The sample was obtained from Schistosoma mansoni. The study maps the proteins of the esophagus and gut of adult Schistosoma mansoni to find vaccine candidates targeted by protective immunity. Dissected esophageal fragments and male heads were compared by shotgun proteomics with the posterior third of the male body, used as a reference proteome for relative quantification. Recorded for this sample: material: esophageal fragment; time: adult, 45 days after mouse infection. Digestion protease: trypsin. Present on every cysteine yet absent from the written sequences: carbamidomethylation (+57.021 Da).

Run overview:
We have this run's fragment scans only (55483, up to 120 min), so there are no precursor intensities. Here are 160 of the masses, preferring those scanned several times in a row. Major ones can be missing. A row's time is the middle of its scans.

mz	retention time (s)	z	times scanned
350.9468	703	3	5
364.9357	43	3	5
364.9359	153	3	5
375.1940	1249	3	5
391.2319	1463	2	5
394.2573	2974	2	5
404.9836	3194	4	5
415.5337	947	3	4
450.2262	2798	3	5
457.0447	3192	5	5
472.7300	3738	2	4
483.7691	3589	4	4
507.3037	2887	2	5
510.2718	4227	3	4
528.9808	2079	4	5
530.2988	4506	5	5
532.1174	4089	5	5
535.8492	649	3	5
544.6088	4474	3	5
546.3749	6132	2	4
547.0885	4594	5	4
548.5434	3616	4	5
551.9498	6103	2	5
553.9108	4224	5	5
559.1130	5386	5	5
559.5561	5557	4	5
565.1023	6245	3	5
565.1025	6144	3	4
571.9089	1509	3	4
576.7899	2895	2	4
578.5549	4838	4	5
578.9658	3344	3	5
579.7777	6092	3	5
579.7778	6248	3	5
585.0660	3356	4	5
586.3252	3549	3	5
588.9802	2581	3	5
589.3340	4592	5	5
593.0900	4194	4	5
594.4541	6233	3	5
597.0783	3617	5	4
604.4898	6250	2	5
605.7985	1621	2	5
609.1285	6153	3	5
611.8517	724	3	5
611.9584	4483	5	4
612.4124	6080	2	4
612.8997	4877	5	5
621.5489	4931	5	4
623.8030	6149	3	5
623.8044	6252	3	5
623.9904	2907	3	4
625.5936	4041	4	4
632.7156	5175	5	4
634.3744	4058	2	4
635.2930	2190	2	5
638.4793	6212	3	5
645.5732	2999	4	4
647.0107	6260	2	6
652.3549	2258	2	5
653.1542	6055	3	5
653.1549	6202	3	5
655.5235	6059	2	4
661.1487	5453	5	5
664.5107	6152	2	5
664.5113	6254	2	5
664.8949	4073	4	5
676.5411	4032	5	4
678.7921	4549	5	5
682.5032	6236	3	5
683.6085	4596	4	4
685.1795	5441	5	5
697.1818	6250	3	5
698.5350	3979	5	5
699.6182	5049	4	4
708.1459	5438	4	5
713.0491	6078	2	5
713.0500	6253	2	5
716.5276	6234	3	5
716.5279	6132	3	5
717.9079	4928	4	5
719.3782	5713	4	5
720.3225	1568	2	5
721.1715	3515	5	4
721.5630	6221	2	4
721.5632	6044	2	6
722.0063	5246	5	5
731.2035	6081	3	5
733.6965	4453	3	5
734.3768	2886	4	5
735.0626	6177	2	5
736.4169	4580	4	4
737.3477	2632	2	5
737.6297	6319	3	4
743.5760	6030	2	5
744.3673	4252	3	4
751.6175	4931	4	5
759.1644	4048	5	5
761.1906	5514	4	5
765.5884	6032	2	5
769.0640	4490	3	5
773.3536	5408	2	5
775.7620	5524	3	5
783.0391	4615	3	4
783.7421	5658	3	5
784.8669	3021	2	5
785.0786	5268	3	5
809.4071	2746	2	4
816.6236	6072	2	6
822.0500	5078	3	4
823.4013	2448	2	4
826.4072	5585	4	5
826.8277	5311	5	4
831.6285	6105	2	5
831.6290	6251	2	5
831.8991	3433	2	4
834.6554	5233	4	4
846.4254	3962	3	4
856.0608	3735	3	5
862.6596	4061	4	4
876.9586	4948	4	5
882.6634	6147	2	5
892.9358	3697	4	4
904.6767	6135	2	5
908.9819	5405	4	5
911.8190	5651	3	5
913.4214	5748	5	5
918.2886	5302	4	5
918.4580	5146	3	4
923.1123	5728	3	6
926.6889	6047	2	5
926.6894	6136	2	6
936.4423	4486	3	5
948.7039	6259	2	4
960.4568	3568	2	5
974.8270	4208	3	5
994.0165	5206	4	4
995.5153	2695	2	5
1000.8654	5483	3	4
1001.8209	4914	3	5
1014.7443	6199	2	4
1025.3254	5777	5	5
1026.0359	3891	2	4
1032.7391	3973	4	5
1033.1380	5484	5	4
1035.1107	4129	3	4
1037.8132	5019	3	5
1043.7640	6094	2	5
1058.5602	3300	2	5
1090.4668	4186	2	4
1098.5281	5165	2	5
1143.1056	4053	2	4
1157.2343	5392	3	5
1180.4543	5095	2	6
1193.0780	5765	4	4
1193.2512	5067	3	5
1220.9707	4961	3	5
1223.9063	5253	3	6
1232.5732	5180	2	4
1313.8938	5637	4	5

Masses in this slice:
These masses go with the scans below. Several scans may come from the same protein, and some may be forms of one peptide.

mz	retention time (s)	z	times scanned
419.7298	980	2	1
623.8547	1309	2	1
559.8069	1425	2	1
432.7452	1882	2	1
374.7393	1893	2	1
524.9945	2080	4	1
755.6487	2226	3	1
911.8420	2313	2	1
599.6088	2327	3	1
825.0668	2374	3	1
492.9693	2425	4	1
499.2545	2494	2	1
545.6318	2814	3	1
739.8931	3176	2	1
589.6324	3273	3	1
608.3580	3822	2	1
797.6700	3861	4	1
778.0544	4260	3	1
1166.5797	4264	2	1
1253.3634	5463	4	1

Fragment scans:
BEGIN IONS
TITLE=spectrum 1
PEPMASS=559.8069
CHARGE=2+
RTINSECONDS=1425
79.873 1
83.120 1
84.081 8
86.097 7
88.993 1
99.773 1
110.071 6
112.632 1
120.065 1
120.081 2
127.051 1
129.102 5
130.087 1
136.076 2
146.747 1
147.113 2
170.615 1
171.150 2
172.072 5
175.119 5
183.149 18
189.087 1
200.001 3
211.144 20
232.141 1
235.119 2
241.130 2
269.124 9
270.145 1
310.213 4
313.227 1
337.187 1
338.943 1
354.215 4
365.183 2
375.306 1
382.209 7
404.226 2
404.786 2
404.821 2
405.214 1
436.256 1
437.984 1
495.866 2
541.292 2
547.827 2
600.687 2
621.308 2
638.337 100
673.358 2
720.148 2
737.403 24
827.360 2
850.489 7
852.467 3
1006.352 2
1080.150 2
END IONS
Candidate sequences:
1. GNPIVPHTAGR [99%]
Source protein: Putative 40s ribosomal protein S5 (G4V605)
Fragment ions: [(86.097, "imm(L/I)"), (110.071, "imm(H)"), (172.072, "b2"), (175.119, "y1"), (183.149, "internal PI-CO"), (211.144, "internal PI"), (232.141, "y2"), (235.119, "internal PH"), (241.130, "a3"), (269.124, "b3"), (310.213, "internal PIV"), (354.215, "a4"), (365.183, "b4-NH3"), (382.209, "b4"), (404.226, "y4"), (621.308, "y6-NH3"), (638.337, "y6"), (737.403, "y7"), (850.489, "y8")]

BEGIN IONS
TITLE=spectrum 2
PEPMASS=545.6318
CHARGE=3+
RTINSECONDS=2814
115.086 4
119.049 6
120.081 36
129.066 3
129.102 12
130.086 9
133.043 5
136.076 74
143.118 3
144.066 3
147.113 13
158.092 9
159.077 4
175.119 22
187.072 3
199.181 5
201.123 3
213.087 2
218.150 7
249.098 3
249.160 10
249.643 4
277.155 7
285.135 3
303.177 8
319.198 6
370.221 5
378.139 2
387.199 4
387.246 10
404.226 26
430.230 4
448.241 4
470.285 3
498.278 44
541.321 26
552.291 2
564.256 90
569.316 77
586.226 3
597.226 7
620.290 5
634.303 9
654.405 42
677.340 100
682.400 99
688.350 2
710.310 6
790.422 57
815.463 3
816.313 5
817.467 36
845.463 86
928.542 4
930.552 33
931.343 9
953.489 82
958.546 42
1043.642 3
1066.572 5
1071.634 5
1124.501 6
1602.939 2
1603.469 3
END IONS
Candidate sequences:
1. RVNQAIYLLCTGAR [99%]
Source protein: Putative 40s ribosomal protein S5 (G4V605)
Fragment ions: [(120.081, "b2-NH3 2+"), (129.066, "internal GA"), (133.043, "imm(C(cam))"), (136.076, "imm(Y)"), (158.092, "y1-NH3"), (159.077, "internal TG"), (175.119, "y1"), (249.160, "internal IY-CO"), (249.643, "b4 2+"), (277.155, "internal IY"), (303.177, "y3"), (370.221, "b3"), (387.199, "y4-NH3"), (404.226, "y4"), (470.285, "a4"), (498.278, "b4"), (541.321, "a5"), (552.291, "b5-NH3"), (564.256, "y5"), (569.316, "b5"), (654.405, "a6"), (677.340, "y6"), (682.400, "b6"), (790.422, "y7"), (817.467, "a7"), (845.463, "b7"), (930.552, "a8"), (953.489, "y8"), (958.546, "b8"), (1043.642, "a9"), (1066.572, "y9"), (1071.634, "b9")]

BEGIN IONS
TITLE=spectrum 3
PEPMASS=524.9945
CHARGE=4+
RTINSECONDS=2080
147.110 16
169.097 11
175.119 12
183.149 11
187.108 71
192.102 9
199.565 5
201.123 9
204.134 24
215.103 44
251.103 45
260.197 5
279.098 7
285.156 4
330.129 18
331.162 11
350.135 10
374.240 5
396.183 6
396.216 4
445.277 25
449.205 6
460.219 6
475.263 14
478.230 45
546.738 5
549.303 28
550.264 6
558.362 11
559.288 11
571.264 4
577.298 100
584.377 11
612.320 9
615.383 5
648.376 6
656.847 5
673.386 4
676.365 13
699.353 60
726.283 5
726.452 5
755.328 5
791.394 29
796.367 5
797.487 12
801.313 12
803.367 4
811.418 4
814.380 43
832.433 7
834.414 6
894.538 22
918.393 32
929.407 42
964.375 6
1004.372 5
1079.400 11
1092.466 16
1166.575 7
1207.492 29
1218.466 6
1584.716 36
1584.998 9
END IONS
Candidate sequences:
1. KSDFVVDVDYDDSHRDGK [99%]
Source protein: Aquaporin-9 (A0A5K4F7U6)
Fragment ions: [(147.110, "y1"), (187.108, "y2-NH3"), (204.134, "y2"), (215.103, "internal VD"), (251.103, "internal DY-CO"), (279.098, "internal DY"), (330.129, "internal DVD"), (331.162, "b3"), (350.135, "internal SDF"), (449.205, "internal SDFV"), (460.219, "b4-H2O"), (475.263, "y4"), (478.230, "b4"), (546.738, "y9 2+"), (549.303, "a5"), (559.288, "b5-H2O"), (577.298, "b5"), (612.320, "y5"), (676.365, "b6"), (699.353, "y6"), (791.394, "b7"), (796.367, "y7-H2O"), (814.380, "y7"), (929.407, "y8"), (1092.466, "y9"), (1207.492, "y10")]

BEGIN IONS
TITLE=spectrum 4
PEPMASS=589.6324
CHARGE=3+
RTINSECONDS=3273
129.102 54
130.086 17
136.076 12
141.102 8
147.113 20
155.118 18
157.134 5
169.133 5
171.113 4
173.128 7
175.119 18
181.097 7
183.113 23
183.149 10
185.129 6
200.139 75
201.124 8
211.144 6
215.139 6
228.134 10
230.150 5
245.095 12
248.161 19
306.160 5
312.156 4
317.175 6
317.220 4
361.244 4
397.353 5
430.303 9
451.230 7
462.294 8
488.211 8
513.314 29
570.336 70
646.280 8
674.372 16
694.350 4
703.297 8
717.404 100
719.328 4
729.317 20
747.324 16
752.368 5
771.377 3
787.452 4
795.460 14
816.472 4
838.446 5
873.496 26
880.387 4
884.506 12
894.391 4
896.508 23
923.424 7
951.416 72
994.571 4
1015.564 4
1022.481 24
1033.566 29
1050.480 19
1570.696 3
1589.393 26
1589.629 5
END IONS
Candidate sequences:
1. DRTDTGTFGVFGPQLR [99%]
Source protein: Thymidylate synthase (G4V8Q8)
Fragment ions: [(175.119, "y1"), (488.211, "b4"), (513.314, "y4"), (570.336, "y5"), (646.280, "b6"), (717.404, "y6"), (719.328, "a7"), (729.317, "b7-H2O"), (747.324, "b7"), (816.472, "y7"), (873.496, "y8"), (894.391, "b8"), (923.424, "a9"), (951.416, "b9"), (1050.480, "b10")]
Likely co-fragmented peptide: QGEFKVEAGKSPVDPIEDLGLK (4+, m/z 589.82): y1 147.113, y3 317.220, y4 430.303, y6 674.372, y7 787.452, y8 884.506

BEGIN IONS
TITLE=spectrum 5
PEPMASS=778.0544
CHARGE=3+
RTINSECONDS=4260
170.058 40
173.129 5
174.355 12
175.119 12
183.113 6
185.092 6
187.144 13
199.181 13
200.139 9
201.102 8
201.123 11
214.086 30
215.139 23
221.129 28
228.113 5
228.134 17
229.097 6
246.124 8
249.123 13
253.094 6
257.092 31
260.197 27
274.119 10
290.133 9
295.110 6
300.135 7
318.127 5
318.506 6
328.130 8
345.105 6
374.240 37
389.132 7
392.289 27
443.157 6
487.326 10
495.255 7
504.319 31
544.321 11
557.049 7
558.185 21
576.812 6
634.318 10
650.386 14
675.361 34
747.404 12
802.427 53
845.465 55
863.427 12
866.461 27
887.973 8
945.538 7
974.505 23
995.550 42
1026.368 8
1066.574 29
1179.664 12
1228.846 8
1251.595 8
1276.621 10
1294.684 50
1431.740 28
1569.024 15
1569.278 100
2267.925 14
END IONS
Candidate sequences:
1. WSADDLNVHDLSLTDYINIK [99%]
Source protein: Putative 40s ribosomal protein S5 (G4V605)
Fragment ions: [(246.124, "a2"), (260.197, "y2"), (274.119, "b2"), (374.240, "y3"), (389.132, "internal SADD"), (487.326, "y4"), (650.386, "y5"), (747.404, "y6-H2O"), (866.461, "y7"), (1066.574, "y9"), (1179.664, "y10"), (1294.684, "y11"), (1431.740, "y12")]

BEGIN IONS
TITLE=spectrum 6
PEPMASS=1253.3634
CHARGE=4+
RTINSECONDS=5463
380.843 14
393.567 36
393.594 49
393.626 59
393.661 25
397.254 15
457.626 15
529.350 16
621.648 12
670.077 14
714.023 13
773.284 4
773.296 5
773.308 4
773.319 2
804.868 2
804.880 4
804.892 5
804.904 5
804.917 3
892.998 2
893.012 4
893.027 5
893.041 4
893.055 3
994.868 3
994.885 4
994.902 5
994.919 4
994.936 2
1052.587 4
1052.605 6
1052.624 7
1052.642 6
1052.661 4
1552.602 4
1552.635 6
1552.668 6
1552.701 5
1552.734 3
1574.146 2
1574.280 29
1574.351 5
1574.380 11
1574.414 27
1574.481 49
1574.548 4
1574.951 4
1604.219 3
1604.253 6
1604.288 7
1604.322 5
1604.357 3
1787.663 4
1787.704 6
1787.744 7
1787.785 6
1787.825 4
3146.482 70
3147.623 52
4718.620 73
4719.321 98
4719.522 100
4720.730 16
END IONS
Candidate sequences: not identified

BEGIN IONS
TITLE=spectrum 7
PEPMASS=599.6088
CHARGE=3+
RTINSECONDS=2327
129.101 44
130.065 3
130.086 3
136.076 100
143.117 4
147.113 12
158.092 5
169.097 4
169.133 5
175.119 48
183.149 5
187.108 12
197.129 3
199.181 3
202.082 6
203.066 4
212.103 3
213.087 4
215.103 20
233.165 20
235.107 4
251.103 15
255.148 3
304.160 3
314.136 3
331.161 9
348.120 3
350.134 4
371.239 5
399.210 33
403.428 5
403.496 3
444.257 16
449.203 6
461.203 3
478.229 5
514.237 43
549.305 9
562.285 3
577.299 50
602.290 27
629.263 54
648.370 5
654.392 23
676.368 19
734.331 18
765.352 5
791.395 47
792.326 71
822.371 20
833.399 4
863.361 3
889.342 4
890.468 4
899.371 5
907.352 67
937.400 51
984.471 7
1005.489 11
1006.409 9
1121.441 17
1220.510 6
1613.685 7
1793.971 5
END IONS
Against scan 3, the neutral mass is about 300.14 Da lighter. Shared peaks include scan 3's b3, b4, b5, b6 and b7. Shifted by that mass: scan 3's y4 to 175.119 (y1 here), y6 to 399.210 (y3 here), y7 to 514.237 (y4 here), y8 to 629.263 (y5 here), y9 to 792.326 (y6 here).
Candidate sequences:
1. KSDFVVDVDYDDSHR [99%]
Source protein: Aquaporin-9 (A0A5K4F7U6)
Fragment ions: [(136.076, "imm(Y)"), (158.092, "y1-NH3"), (175.119, "y1"), (187.108, "internal VD-CO"), (203.066, "internal SD"), (215.103, "internal VD"), (314.136, "b3-NH3"), (331.161, "b3"), (350.134, "internal SDF"), (399.210, "y3"), (449.203, "internal SDFV"), (461.203, "b4-NH3"), (478.229, "b4"), (514.237, "y4"), (549.305, "a5"), (577.299, "b5"), (629.263, "y5"), (648.370, "a6"), (676.368, "b6"), (791.395, "b7"), (792.326, "y6"), (889.342, "y7-H2O"), (890.468, "b8"), (907.352, "y7"), (1005.489, "b9"), (1121.441, "y9"), (1220.510, "y10")]

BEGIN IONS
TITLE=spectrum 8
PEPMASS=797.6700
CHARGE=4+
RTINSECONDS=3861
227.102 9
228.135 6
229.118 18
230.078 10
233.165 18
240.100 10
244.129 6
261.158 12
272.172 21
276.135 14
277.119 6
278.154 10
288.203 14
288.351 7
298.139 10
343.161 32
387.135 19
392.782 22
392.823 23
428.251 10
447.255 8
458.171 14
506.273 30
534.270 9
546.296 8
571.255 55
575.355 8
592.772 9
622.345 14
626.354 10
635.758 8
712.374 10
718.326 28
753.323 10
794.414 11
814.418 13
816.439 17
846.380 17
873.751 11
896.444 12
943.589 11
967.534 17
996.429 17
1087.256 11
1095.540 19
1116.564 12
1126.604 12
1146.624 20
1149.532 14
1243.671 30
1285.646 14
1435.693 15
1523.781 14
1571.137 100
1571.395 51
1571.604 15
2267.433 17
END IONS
Candidate sequences:
1. LDNIGLFGPPPLIFESGTTNHGVVQHSVNK [60%]
2. another sequence or form [40%]
Source protein: RNA helicase (A0A3Q0KHA0), if the peptide is right
Fragment ions: [(229.118, "b2"), (244.129, "y2-NH3"), (261.158, "y2"), (343.161, "b3"), (447.255, "y4"), (626.354, "b6"), (712.374, "y6"), (794.414, "y7-NH3"), (967.534, "y9")]

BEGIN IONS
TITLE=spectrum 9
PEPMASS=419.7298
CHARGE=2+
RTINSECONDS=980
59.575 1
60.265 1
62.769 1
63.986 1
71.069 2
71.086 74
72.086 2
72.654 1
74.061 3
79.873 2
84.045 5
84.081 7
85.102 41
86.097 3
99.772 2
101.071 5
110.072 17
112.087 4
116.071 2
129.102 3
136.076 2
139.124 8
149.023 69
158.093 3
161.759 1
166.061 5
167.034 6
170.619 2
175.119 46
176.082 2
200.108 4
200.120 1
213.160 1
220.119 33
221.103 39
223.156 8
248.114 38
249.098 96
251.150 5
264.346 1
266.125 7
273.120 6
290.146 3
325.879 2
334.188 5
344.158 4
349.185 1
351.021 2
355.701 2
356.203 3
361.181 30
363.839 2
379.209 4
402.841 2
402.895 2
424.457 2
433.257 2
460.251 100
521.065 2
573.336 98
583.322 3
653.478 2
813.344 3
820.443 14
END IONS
Candidate sequences:
1. QHIVADR [99%]
Source protein: Aquaporin-9 (A0A5K4F7U6)
Fragment ions: [(84.045, "imm(Q-NH3)"), (86.097, "imm(L/I)"), (101.071, "a1"), (110.072, "imm(H)"), (112.087, "imm(R-NH3)"), (158.093, "y1-NH3"), (175.119, "y1"), (213.160, "internal IV"), (223.156, "internal HI-CO"), (248.114, "b2-H2O"), (249.098, "b2-NH3"), (251.150, "internal HI"), (266.125, "b2"), (273.120, "y2-NH3"), (290.146, "y2"), (344.158, "y3-NH3"), (355.701, "y6 2+"), (361.181, "y3"), (379.209, "b3"), (460.251, "y4"), (573.336, "y5")]

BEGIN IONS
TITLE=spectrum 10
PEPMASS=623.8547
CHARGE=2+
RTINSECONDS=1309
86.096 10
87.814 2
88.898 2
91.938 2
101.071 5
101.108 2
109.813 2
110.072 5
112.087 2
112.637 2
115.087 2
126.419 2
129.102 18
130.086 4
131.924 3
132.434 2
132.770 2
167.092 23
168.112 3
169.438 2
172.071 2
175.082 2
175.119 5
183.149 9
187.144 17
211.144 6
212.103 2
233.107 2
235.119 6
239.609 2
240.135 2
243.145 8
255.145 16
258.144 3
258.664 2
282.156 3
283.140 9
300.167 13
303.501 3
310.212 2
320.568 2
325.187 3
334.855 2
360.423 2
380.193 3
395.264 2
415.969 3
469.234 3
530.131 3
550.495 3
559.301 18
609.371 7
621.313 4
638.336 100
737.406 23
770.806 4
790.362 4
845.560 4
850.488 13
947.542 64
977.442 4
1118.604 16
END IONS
Compared with scan 1, the neutral mass is about 128.10 Da heavier. Recurring here: that scan's y1, y6, y7 and y8. Moved by the same mass: scan 1's b2 to 300.167 (b3 here).
Candidate sequences:
1. KGNPIVPHTAGR [99%]
Source protein: Putative 40s ribosomal protein S5 (G4V605)
Fragment ions: [(86.096, "imm(L/I)"), (101.108, "a1"), (110.072, "imm(H)"), (112.087, "imm(R-NH3)"), (168.112, "b2-H2O"), (172.071, "internal GN"), (175.119, "y1"), (183.149, "internal PI-CO"), (211.144, "internal PI"), (212.103, "internal NP"), (235.119, "internal PH"), (282.156, "b3-H2O"), (283.140, "b3-NH3"), (300.167, "b3"), (310.212, "internal PIV"), (325.187, "internal NPI"), (380.193, "b4-NH3"), (609.371, "b6"), (621.313, "y6-NH3"), (638.336, "y6"), (737.406, "y7"), (850.488, "y8"), (947.542, "y9"), (1118.604, "y11")]

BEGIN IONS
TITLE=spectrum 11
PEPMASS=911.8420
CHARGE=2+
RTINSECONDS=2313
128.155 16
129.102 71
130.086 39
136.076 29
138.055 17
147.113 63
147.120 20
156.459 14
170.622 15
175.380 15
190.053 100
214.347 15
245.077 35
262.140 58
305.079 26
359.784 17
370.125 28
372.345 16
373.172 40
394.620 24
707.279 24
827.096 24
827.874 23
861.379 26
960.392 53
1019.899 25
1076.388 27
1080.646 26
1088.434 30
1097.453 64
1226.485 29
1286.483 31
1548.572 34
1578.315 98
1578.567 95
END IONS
Candidate sequences:
1. (ac)-M(ox)DEYEHYNYEEDK [99%]
Source protein: Uncharacterized protein (c2371_g1_i1, A0A146MIK5)
Fragment ions: [(129.102, "y1-H2O"), (130.086, "y1-NH3"), (136.076, "imm(Y)"), (147.113, "y1"), (190.053, "b1"), (262.140, "y2"), (305.079, "b2"), (370.125, "b3-CH4SO"), (373.172, "y3-H2O"), (960.392, "y7"), (1076.388, "b8-CH4SO"), (1097.453, "y8"), (1226.485, "y9")]

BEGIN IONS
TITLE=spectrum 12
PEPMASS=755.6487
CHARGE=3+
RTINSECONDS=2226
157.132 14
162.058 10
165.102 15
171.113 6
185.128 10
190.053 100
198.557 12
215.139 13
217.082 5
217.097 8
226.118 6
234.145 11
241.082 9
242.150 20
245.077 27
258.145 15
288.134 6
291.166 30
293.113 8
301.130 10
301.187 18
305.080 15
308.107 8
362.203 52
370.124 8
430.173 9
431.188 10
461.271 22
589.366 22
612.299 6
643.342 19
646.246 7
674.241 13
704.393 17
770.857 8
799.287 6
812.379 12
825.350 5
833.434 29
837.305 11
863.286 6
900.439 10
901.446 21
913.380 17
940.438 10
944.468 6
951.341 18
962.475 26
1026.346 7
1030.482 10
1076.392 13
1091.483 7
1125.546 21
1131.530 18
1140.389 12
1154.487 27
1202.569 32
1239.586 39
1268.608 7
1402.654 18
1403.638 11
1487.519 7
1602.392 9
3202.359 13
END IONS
Against scan 11, the neutral mass is about 442.25 Da heavier. The peaks in common include that scan's b1 and b2. Moved by the same mass: scan 11's y1 to 589.366 (y6 here), y2 to 704.393 (y7 here), y7 to 1402.654 (y12 here).
Candidate sequences:
1. (ac)-M(ox)DEYEHYNYEEDKVAGSK [99%]
Source protein: Uncharacterized protein (c2371_g1_i1, A0A146MIK5)
Fragment ions: [(162.058, "a1"), (171.113, "internal VA"), (190.053, "b1"), (217.082, "internal DE-CO"), (234.145, "y2"), (241.082, "b2-CH4SO"), (245.077, "internal DE"), (291.166, "y3"), (293.113, "internal EY"), (301.130, "internal HY"), (305.080, "b2"), (362.203, "y4"), (370.124, "b3-CH4SO"), (430.173, "internal YEH"), (461.271, "y5"), (589.366, "y6"), (704.393, "y7"), (799.287, "b6-CH4SO"), (833.434, "y8"), (863.286, "b6"), (944.468, "y9-H2O"), (962.475, "y9"), (1026.346, "b7"), (1076.392, "b8-CH4SO"), (1125.546, "y10"), (1140.389, "b8"), (1239.586, "y11"), (1402.654, "y12")]

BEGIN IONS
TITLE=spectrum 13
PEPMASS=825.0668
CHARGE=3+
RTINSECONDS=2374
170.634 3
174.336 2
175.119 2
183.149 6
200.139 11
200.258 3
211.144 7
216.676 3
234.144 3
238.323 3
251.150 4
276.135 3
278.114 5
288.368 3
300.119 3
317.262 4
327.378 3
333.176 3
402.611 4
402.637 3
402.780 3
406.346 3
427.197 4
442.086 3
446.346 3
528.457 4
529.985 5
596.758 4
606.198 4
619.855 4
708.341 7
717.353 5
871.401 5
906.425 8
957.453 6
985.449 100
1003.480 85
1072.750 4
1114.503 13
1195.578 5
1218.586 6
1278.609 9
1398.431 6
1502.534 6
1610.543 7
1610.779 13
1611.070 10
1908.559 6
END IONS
Candidate sequences:
1. HLQNNTYNPLFQPSQNQQSSK [90%]
Source protein: RNA helicase (A0A3Q0KHA0)
Fragment ions: [(183.149, "internal PL-CO"), (211.144, "internal PL"), (234.144, "y2"), (251.150, "b2"), (276.135, "internal FQ"), (278.114, "internal YN"), (427.197, "b7-H2O 2+"), (708.341, "b6"), (871.401, "b7"), (906.425, "y8"), (957.453, "a8"), (985.449, "b8"), (1003.480, "y9"), (1114.503, "y10-NH3"), (1195.578, "b10"), (1278.609, "y11")]

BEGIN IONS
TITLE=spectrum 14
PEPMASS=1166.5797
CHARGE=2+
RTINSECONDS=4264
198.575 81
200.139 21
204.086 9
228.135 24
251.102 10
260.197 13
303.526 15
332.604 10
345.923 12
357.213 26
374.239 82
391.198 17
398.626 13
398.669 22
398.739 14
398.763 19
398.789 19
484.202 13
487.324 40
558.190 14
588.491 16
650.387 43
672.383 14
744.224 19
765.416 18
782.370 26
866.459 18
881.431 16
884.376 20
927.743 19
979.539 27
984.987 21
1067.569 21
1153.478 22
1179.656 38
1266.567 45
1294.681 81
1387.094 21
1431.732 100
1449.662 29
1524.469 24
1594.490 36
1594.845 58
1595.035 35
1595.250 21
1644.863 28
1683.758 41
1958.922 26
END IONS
The same neutral mass as scan 5, at another charge and at about the same time. Shared peaks include that scan's y2, y3, y4, y5, y7, y10, y11 and y12.
Candidate sequences:
1. WSADDLNVHDLSLTDYINIK [99%]
Source protein: Putative 40s ribosomal protein S5 (G4V605)
Fragment ions: [(200.139, "internal LN-CO"), (228.135, "internal LN"), (260.197, "y2"), (357.213, "y3-NH3"), (374.239, "y3"), (391.198, "internal YIN"), (487.324, "y4"), (650.387, "y5"), (765.416, "y6"), (866.459, "y7"), (884.376, "b8-NH3"), (979.539, "y8"), (1153.478, "b10"), (1179.656, "y10"), (1266.567, "b11"), (1294.681, "y11"), (1431.732, "y12"), (1449.662, "b13-NH3"), (1644.863, "y14"), (1958.922, "b17")]

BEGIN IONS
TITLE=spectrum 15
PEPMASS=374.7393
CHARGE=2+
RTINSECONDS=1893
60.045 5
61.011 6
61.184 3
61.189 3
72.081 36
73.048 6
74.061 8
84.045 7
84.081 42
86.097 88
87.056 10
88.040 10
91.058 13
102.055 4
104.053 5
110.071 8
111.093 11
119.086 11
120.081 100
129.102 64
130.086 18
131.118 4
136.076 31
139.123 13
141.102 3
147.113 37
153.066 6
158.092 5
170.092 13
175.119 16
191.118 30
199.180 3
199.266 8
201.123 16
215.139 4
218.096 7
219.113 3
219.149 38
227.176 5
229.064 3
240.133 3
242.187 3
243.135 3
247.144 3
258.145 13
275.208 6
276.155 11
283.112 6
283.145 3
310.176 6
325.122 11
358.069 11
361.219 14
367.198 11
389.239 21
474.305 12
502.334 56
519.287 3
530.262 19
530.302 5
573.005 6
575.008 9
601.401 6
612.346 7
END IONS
Candidate sequences: unassigned

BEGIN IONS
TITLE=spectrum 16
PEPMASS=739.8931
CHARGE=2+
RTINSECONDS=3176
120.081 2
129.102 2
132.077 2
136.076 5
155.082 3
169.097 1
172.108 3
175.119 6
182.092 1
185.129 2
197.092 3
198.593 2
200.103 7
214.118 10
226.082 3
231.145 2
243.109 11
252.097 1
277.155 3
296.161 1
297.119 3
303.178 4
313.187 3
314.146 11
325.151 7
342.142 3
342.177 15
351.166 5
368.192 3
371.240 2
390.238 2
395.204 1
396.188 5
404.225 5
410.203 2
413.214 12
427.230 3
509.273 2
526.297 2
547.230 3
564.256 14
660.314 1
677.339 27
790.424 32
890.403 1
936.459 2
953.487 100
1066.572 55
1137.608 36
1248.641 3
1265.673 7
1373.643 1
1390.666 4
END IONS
Compared with scan 2, this peptide measures about 156.10 Da lighter. Recurring here: scan 2's y1, y3, y4, y5, y6, y7, y8 and y9. Shifted by that mass: scan 2's b3 to 214.118 (b2 here), b4 to 342.177 (b3 here), b5 to 413.214 (b4 here), b6 to 526.297 (b5 here).
Candidate sequences:
1. VNQAIYLLCTGAR [99%]
Source protein: Putative 40s ribosomal protein S5 (G4V605)
Fragment ions: [(136.076, "imm(Y)"), (172.108, "internal QA-CO"), (175.119, "y1"), (185.129, "internal AI"), (197.092, "b2-NH3"), (200.103, "internal QA"), (214.118, "b2"), (243.109, "internal NQ"), (277.155, "internal IY"), (303.178, "y3"), (313.187, "internal QAI"), (314.146, "internal NQA"), (325.151, "b3-NH3"), (342.177, "b3"), (390.238, "internal IYL"), (395.204, "b4-H2O"), (396.188, "b4-NH3"), (404.225, "y4"), (413.214, "b4"), (427.230, "internal NQAI"), (509.273, "b5-NH3"), (526.297, "b5"), (547.230, "y5-NH3"), (564.256, "y5"), (660.314, "y6-NH3"), (677.339, "y6"), (790.424, "y7"), (936.459, "y8-NH3"), (953.487, "y8"), (1066.572, "y9"), (1137.608, "y10"), (1248.641, "y11-NH3"), (1265.673, "y11")]

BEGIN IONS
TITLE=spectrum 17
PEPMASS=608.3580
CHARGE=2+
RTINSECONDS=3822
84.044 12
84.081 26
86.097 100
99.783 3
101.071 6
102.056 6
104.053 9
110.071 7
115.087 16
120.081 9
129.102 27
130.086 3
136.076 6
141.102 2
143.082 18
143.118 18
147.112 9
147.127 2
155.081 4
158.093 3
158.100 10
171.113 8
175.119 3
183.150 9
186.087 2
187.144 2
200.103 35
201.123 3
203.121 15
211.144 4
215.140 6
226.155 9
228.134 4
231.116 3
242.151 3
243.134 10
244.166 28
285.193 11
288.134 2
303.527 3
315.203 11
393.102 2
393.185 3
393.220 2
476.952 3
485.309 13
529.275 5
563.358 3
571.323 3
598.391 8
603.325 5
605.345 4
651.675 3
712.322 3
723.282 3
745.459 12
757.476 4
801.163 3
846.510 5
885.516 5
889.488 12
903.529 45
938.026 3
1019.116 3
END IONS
Candidate sequences:
1. AAGLGTFLGLAPK [99%]
Source protein: Cell division control protein, putative (A0A3Q0KLK0)
Fragment ions: [(84.081, "imm(K-NH3)"), (86.097, "imm(L/I)"), (115.087, "a2"), (120.081, "imm(F)"), (129.102, "y1-H2O"), (130.086, "y1-NH3"), (143.082, "b2"), (143.118, "internal GL-CO"), (147.112, "y1"), (171.113, "internal GL"), (200.103, "b3"), (226.155, "y2-H2O"), (228.134, "internal GLG"), (242.151, "internal AGL"), (244.166, "y2"), (315.203, "y3"), (485.309, "y5"), (598.391, "y6"), (745.459, "y7"), (846.510, "y8"), (885.516, "y9-H2O"), (903.529, "y9")]

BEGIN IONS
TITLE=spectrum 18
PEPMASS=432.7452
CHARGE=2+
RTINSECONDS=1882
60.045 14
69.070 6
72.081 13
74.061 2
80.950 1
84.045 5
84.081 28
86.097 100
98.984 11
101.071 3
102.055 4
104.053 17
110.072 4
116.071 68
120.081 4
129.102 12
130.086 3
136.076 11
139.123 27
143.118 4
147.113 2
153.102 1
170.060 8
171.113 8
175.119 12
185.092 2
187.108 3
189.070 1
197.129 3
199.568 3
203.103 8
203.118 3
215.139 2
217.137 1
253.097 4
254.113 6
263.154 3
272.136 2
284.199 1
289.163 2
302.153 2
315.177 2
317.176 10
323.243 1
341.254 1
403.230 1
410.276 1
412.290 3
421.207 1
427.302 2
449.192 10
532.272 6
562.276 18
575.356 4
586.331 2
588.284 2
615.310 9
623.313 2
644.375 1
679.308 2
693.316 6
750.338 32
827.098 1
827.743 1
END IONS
Candidate sequences:
1. KLVAYSSP [99%]
Source protein: Aquaporin-9 (A0A5K4F7U6)
Fragment ions: [(60.045, "imm(S)"), (72.081, "imm(V)"), (84.081, "imm(K-NH3)"), (86.097, "imm(L/I)"), (116.071, "y1"), (136.076, "imm(Y)"), (185.092, "y2-H2O"), (203.103, "y2"), (284.199, "internal LVA"), (323.243, "b3-H2O"), (341.254, "b3"), (412.290, "b4"), (421.207, "internal VAYS"), (575.356, "b5"), (623.313, "y6"), (644.375, "b6-H2O")]
Likely co-fragmented peptide: IGMLCNR (2+, m/z 432.22): b2 171.113, y1 175.119, y2 289.163, b3 302.153, y3 449.192, y4 562.276, y5 693.316, y6 750.338

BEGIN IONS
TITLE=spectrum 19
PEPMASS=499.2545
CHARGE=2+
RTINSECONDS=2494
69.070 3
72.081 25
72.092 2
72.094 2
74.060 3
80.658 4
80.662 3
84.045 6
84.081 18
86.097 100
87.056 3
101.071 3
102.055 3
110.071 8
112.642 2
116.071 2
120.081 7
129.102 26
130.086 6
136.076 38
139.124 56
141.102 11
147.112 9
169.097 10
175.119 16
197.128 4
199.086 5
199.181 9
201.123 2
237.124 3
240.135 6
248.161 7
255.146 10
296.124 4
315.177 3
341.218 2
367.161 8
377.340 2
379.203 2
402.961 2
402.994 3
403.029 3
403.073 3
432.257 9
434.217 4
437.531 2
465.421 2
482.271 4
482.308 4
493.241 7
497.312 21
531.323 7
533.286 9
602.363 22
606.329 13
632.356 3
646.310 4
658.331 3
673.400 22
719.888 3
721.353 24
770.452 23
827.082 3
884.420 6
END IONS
Candidate sequences:
1. IYDLGGMTK [99%]
Source protein: Uncharacterized protein (A0A5K4F5S5)
Fragment ions: [(74.060, "imm(T)"), (84.081, "imm(K-NH3)"), (86.097, "imm(L/I)"), (129.102, "y1-H2O"), (130.086, "y1-NH3"), (136.076, "imm(Y)"), (147.112, "y1"), (248.161, "y2"), (379.203, "y3"), (493.241, "y5"), (606.329, "y6"), (721.353, "y7"), (884.420, "y8")]
Likely co-fragmented peptide: LLPAAVVASR (2+, m/z 498.81): y1 175.119, y4 432.257, y5 531.323, y6 602.363, y7 673.400, y8 770.452

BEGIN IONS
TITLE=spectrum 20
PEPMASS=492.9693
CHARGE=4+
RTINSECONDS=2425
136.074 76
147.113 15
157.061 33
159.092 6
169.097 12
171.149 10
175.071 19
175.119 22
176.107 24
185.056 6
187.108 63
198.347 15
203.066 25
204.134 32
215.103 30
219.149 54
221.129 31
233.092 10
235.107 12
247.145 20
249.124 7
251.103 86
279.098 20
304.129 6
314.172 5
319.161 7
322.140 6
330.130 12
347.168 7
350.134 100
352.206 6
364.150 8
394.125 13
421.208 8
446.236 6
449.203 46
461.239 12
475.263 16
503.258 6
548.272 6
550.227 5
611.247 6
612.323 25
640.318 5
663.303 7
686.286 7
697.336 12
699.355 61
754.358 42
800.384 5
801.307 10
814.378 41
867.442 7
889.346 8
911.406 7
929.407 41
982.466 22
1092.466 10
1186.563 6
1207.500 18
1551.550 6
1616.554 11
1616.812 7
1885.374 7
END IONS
Against scan 3, this peptide measures about 128.10 Da lighter. Shared peaks include scan 3's y2, y4, y5, y6, y7, y8, y9 and y10. Shifted by that mass: scan 3's b3 to 203.066 (b2 here), b4 to 350.134 (b3 here), b5 to 449.203 (b4 here), b6 to 548.272 (b5 here), b7 to 663.303 (b6 here).
Candidate sequences:
1. SDFVVDVDYDDSHRDGK [99%]
Source protein: Aquaporin-9 (A0A5K4F7U6)
Fragment ions: [(136.074, "imm(Y)"), (147.113, "y1"), (159.092, "y4 3+"), (175.071, "a2"), (185.056, "b2-H2O"), (187.108, "y2-NH3"), (203.066, "b2"), (204.134, "y2"), (215.103, "internal VD"), (219.149, "internal FV-CO"), (247.145, "internal FV"), (251.103, "internal DY-CO"), (279.098, "internal DY"), (314.172, "internal VVD"), (319.161, "y3"), (322.140, "a3"), (330.130, "internal DVD"), (350.134, "b3"), (394.125, "internal DYD"), (421.208, "a4"), (449.203, "b4"), (461.239, "internal DFVV"), (475.263, "y4"), (548.272, "b5"), (612.323, "y5"), (663.303, "b6"), (699.355, "y6"), (814.378, "y7"), (929.407, "y8"), (1092.466, "y9"), (1207.500, "y10")]
Likely co-fragmented peptide: FTTFDLGGHEQAR (3+, m/z 493.57): y1 175.119, b2 249.124, y4 503.258, y5 640.318, y6 697.336, y7 754.358, y8 867.442, y9 982.466

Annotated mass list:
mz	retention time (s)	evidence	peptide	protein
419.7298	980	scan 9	QHIVADR	Aquaporin-9 (A0A5K4F7U6)
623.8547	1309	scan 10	KGNPIVPHTAGR	Putative 40s ribosomal protein S5 (G4V605)
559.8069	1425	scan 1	GNPIVPHTAGR	Putative 40s ribosomal protein S5 (G4V605)
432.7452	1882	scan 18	KLVAYSSP	Aquaporin-9 (A0A5K4F7U6)
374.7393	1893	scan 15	no label	-
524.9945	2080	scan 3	KSDFVVDVDYDDSHRDGK	Aquaporin-9 (A0A5K4F7U6)
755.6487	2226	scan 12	(ac)-M(ox)DEYEHYNYEEDKVAGSK	Uncharacterized protein (A0A146MIK5)
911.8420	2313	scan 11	(ac)-M(ox)DEYEHYNYEEDK	Uncharacterized protein (A0A146MIK5)
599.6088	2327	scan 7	KSDFVVDVDYDDSHR	Aquaporin-9 (A0A5K4F7U6)
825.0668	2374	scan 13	HLQNNTYNPLFQPSQNQQSSK	RNA helicase (A0A3Q0KHA0)
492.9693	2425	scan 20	SDFVVDVDYDDSHRDGK	Aquaporin-9 (A0A5K4F7U6)
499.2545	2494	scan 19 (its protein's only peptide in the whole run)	IYDLGGMTK	Uncharacterized protein (A0A5K4F5S5) (rests on one peptide)
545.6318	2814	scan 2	RVNQAIYLLCTGAR	Putative 40s ribosomal protein S5 (G4V605)
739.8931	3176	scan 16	VNQAIYLLCTGAR	Putative 40s ribosomal protein S5 (G4V605)
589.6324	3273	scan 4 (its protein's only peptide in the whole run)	DRTDTGTFGVFGPQLR	Thymidylate synthase (G4V8Q8) (rests on one peptide)
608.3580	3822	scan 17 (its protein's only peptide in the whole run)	AAGLGTFLGLAPK	Cell division control protein, putative (A0A3Q0KLK0) (rests on one peptide)
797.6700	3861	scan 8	LDNIGLFGPPPLIFESGTTNHGVVQHSVNK (uncertain)	RNA helicase (A0A3Q0KHA0), if the peptide is right
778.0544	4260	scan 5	WSADDLNVHDLSLTDYINIK	Putative 40s ribosomal protein S5 (G4V605)
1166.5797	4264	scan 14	WSADDLNVHDLSLTDYINIK	Putative 40s ribosomal protein S5 (G4V605)
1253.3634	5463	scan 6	no label	-

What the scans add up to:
- Scans 1, 2, 5, 10, 14 and 16: 5 peptides of Putative 40s ribosomal protein S5 (G4V605). These scans cover residues 13-32, 34-45 and 136-149 of its 194 residues.
- Scans 3, 7, 9, 18 and 20: 5 peptides of Aquaporin-9 (A0A5K4F7U6). These scans cover residues 12-18 and 279-304 of its 304 residues.
- Scans 11 and 12: 2 peptides of Uncharacterized protein (c2371_g1_i1, A0A146MIK5). These scans cover residues 1-18 of its 72 residues.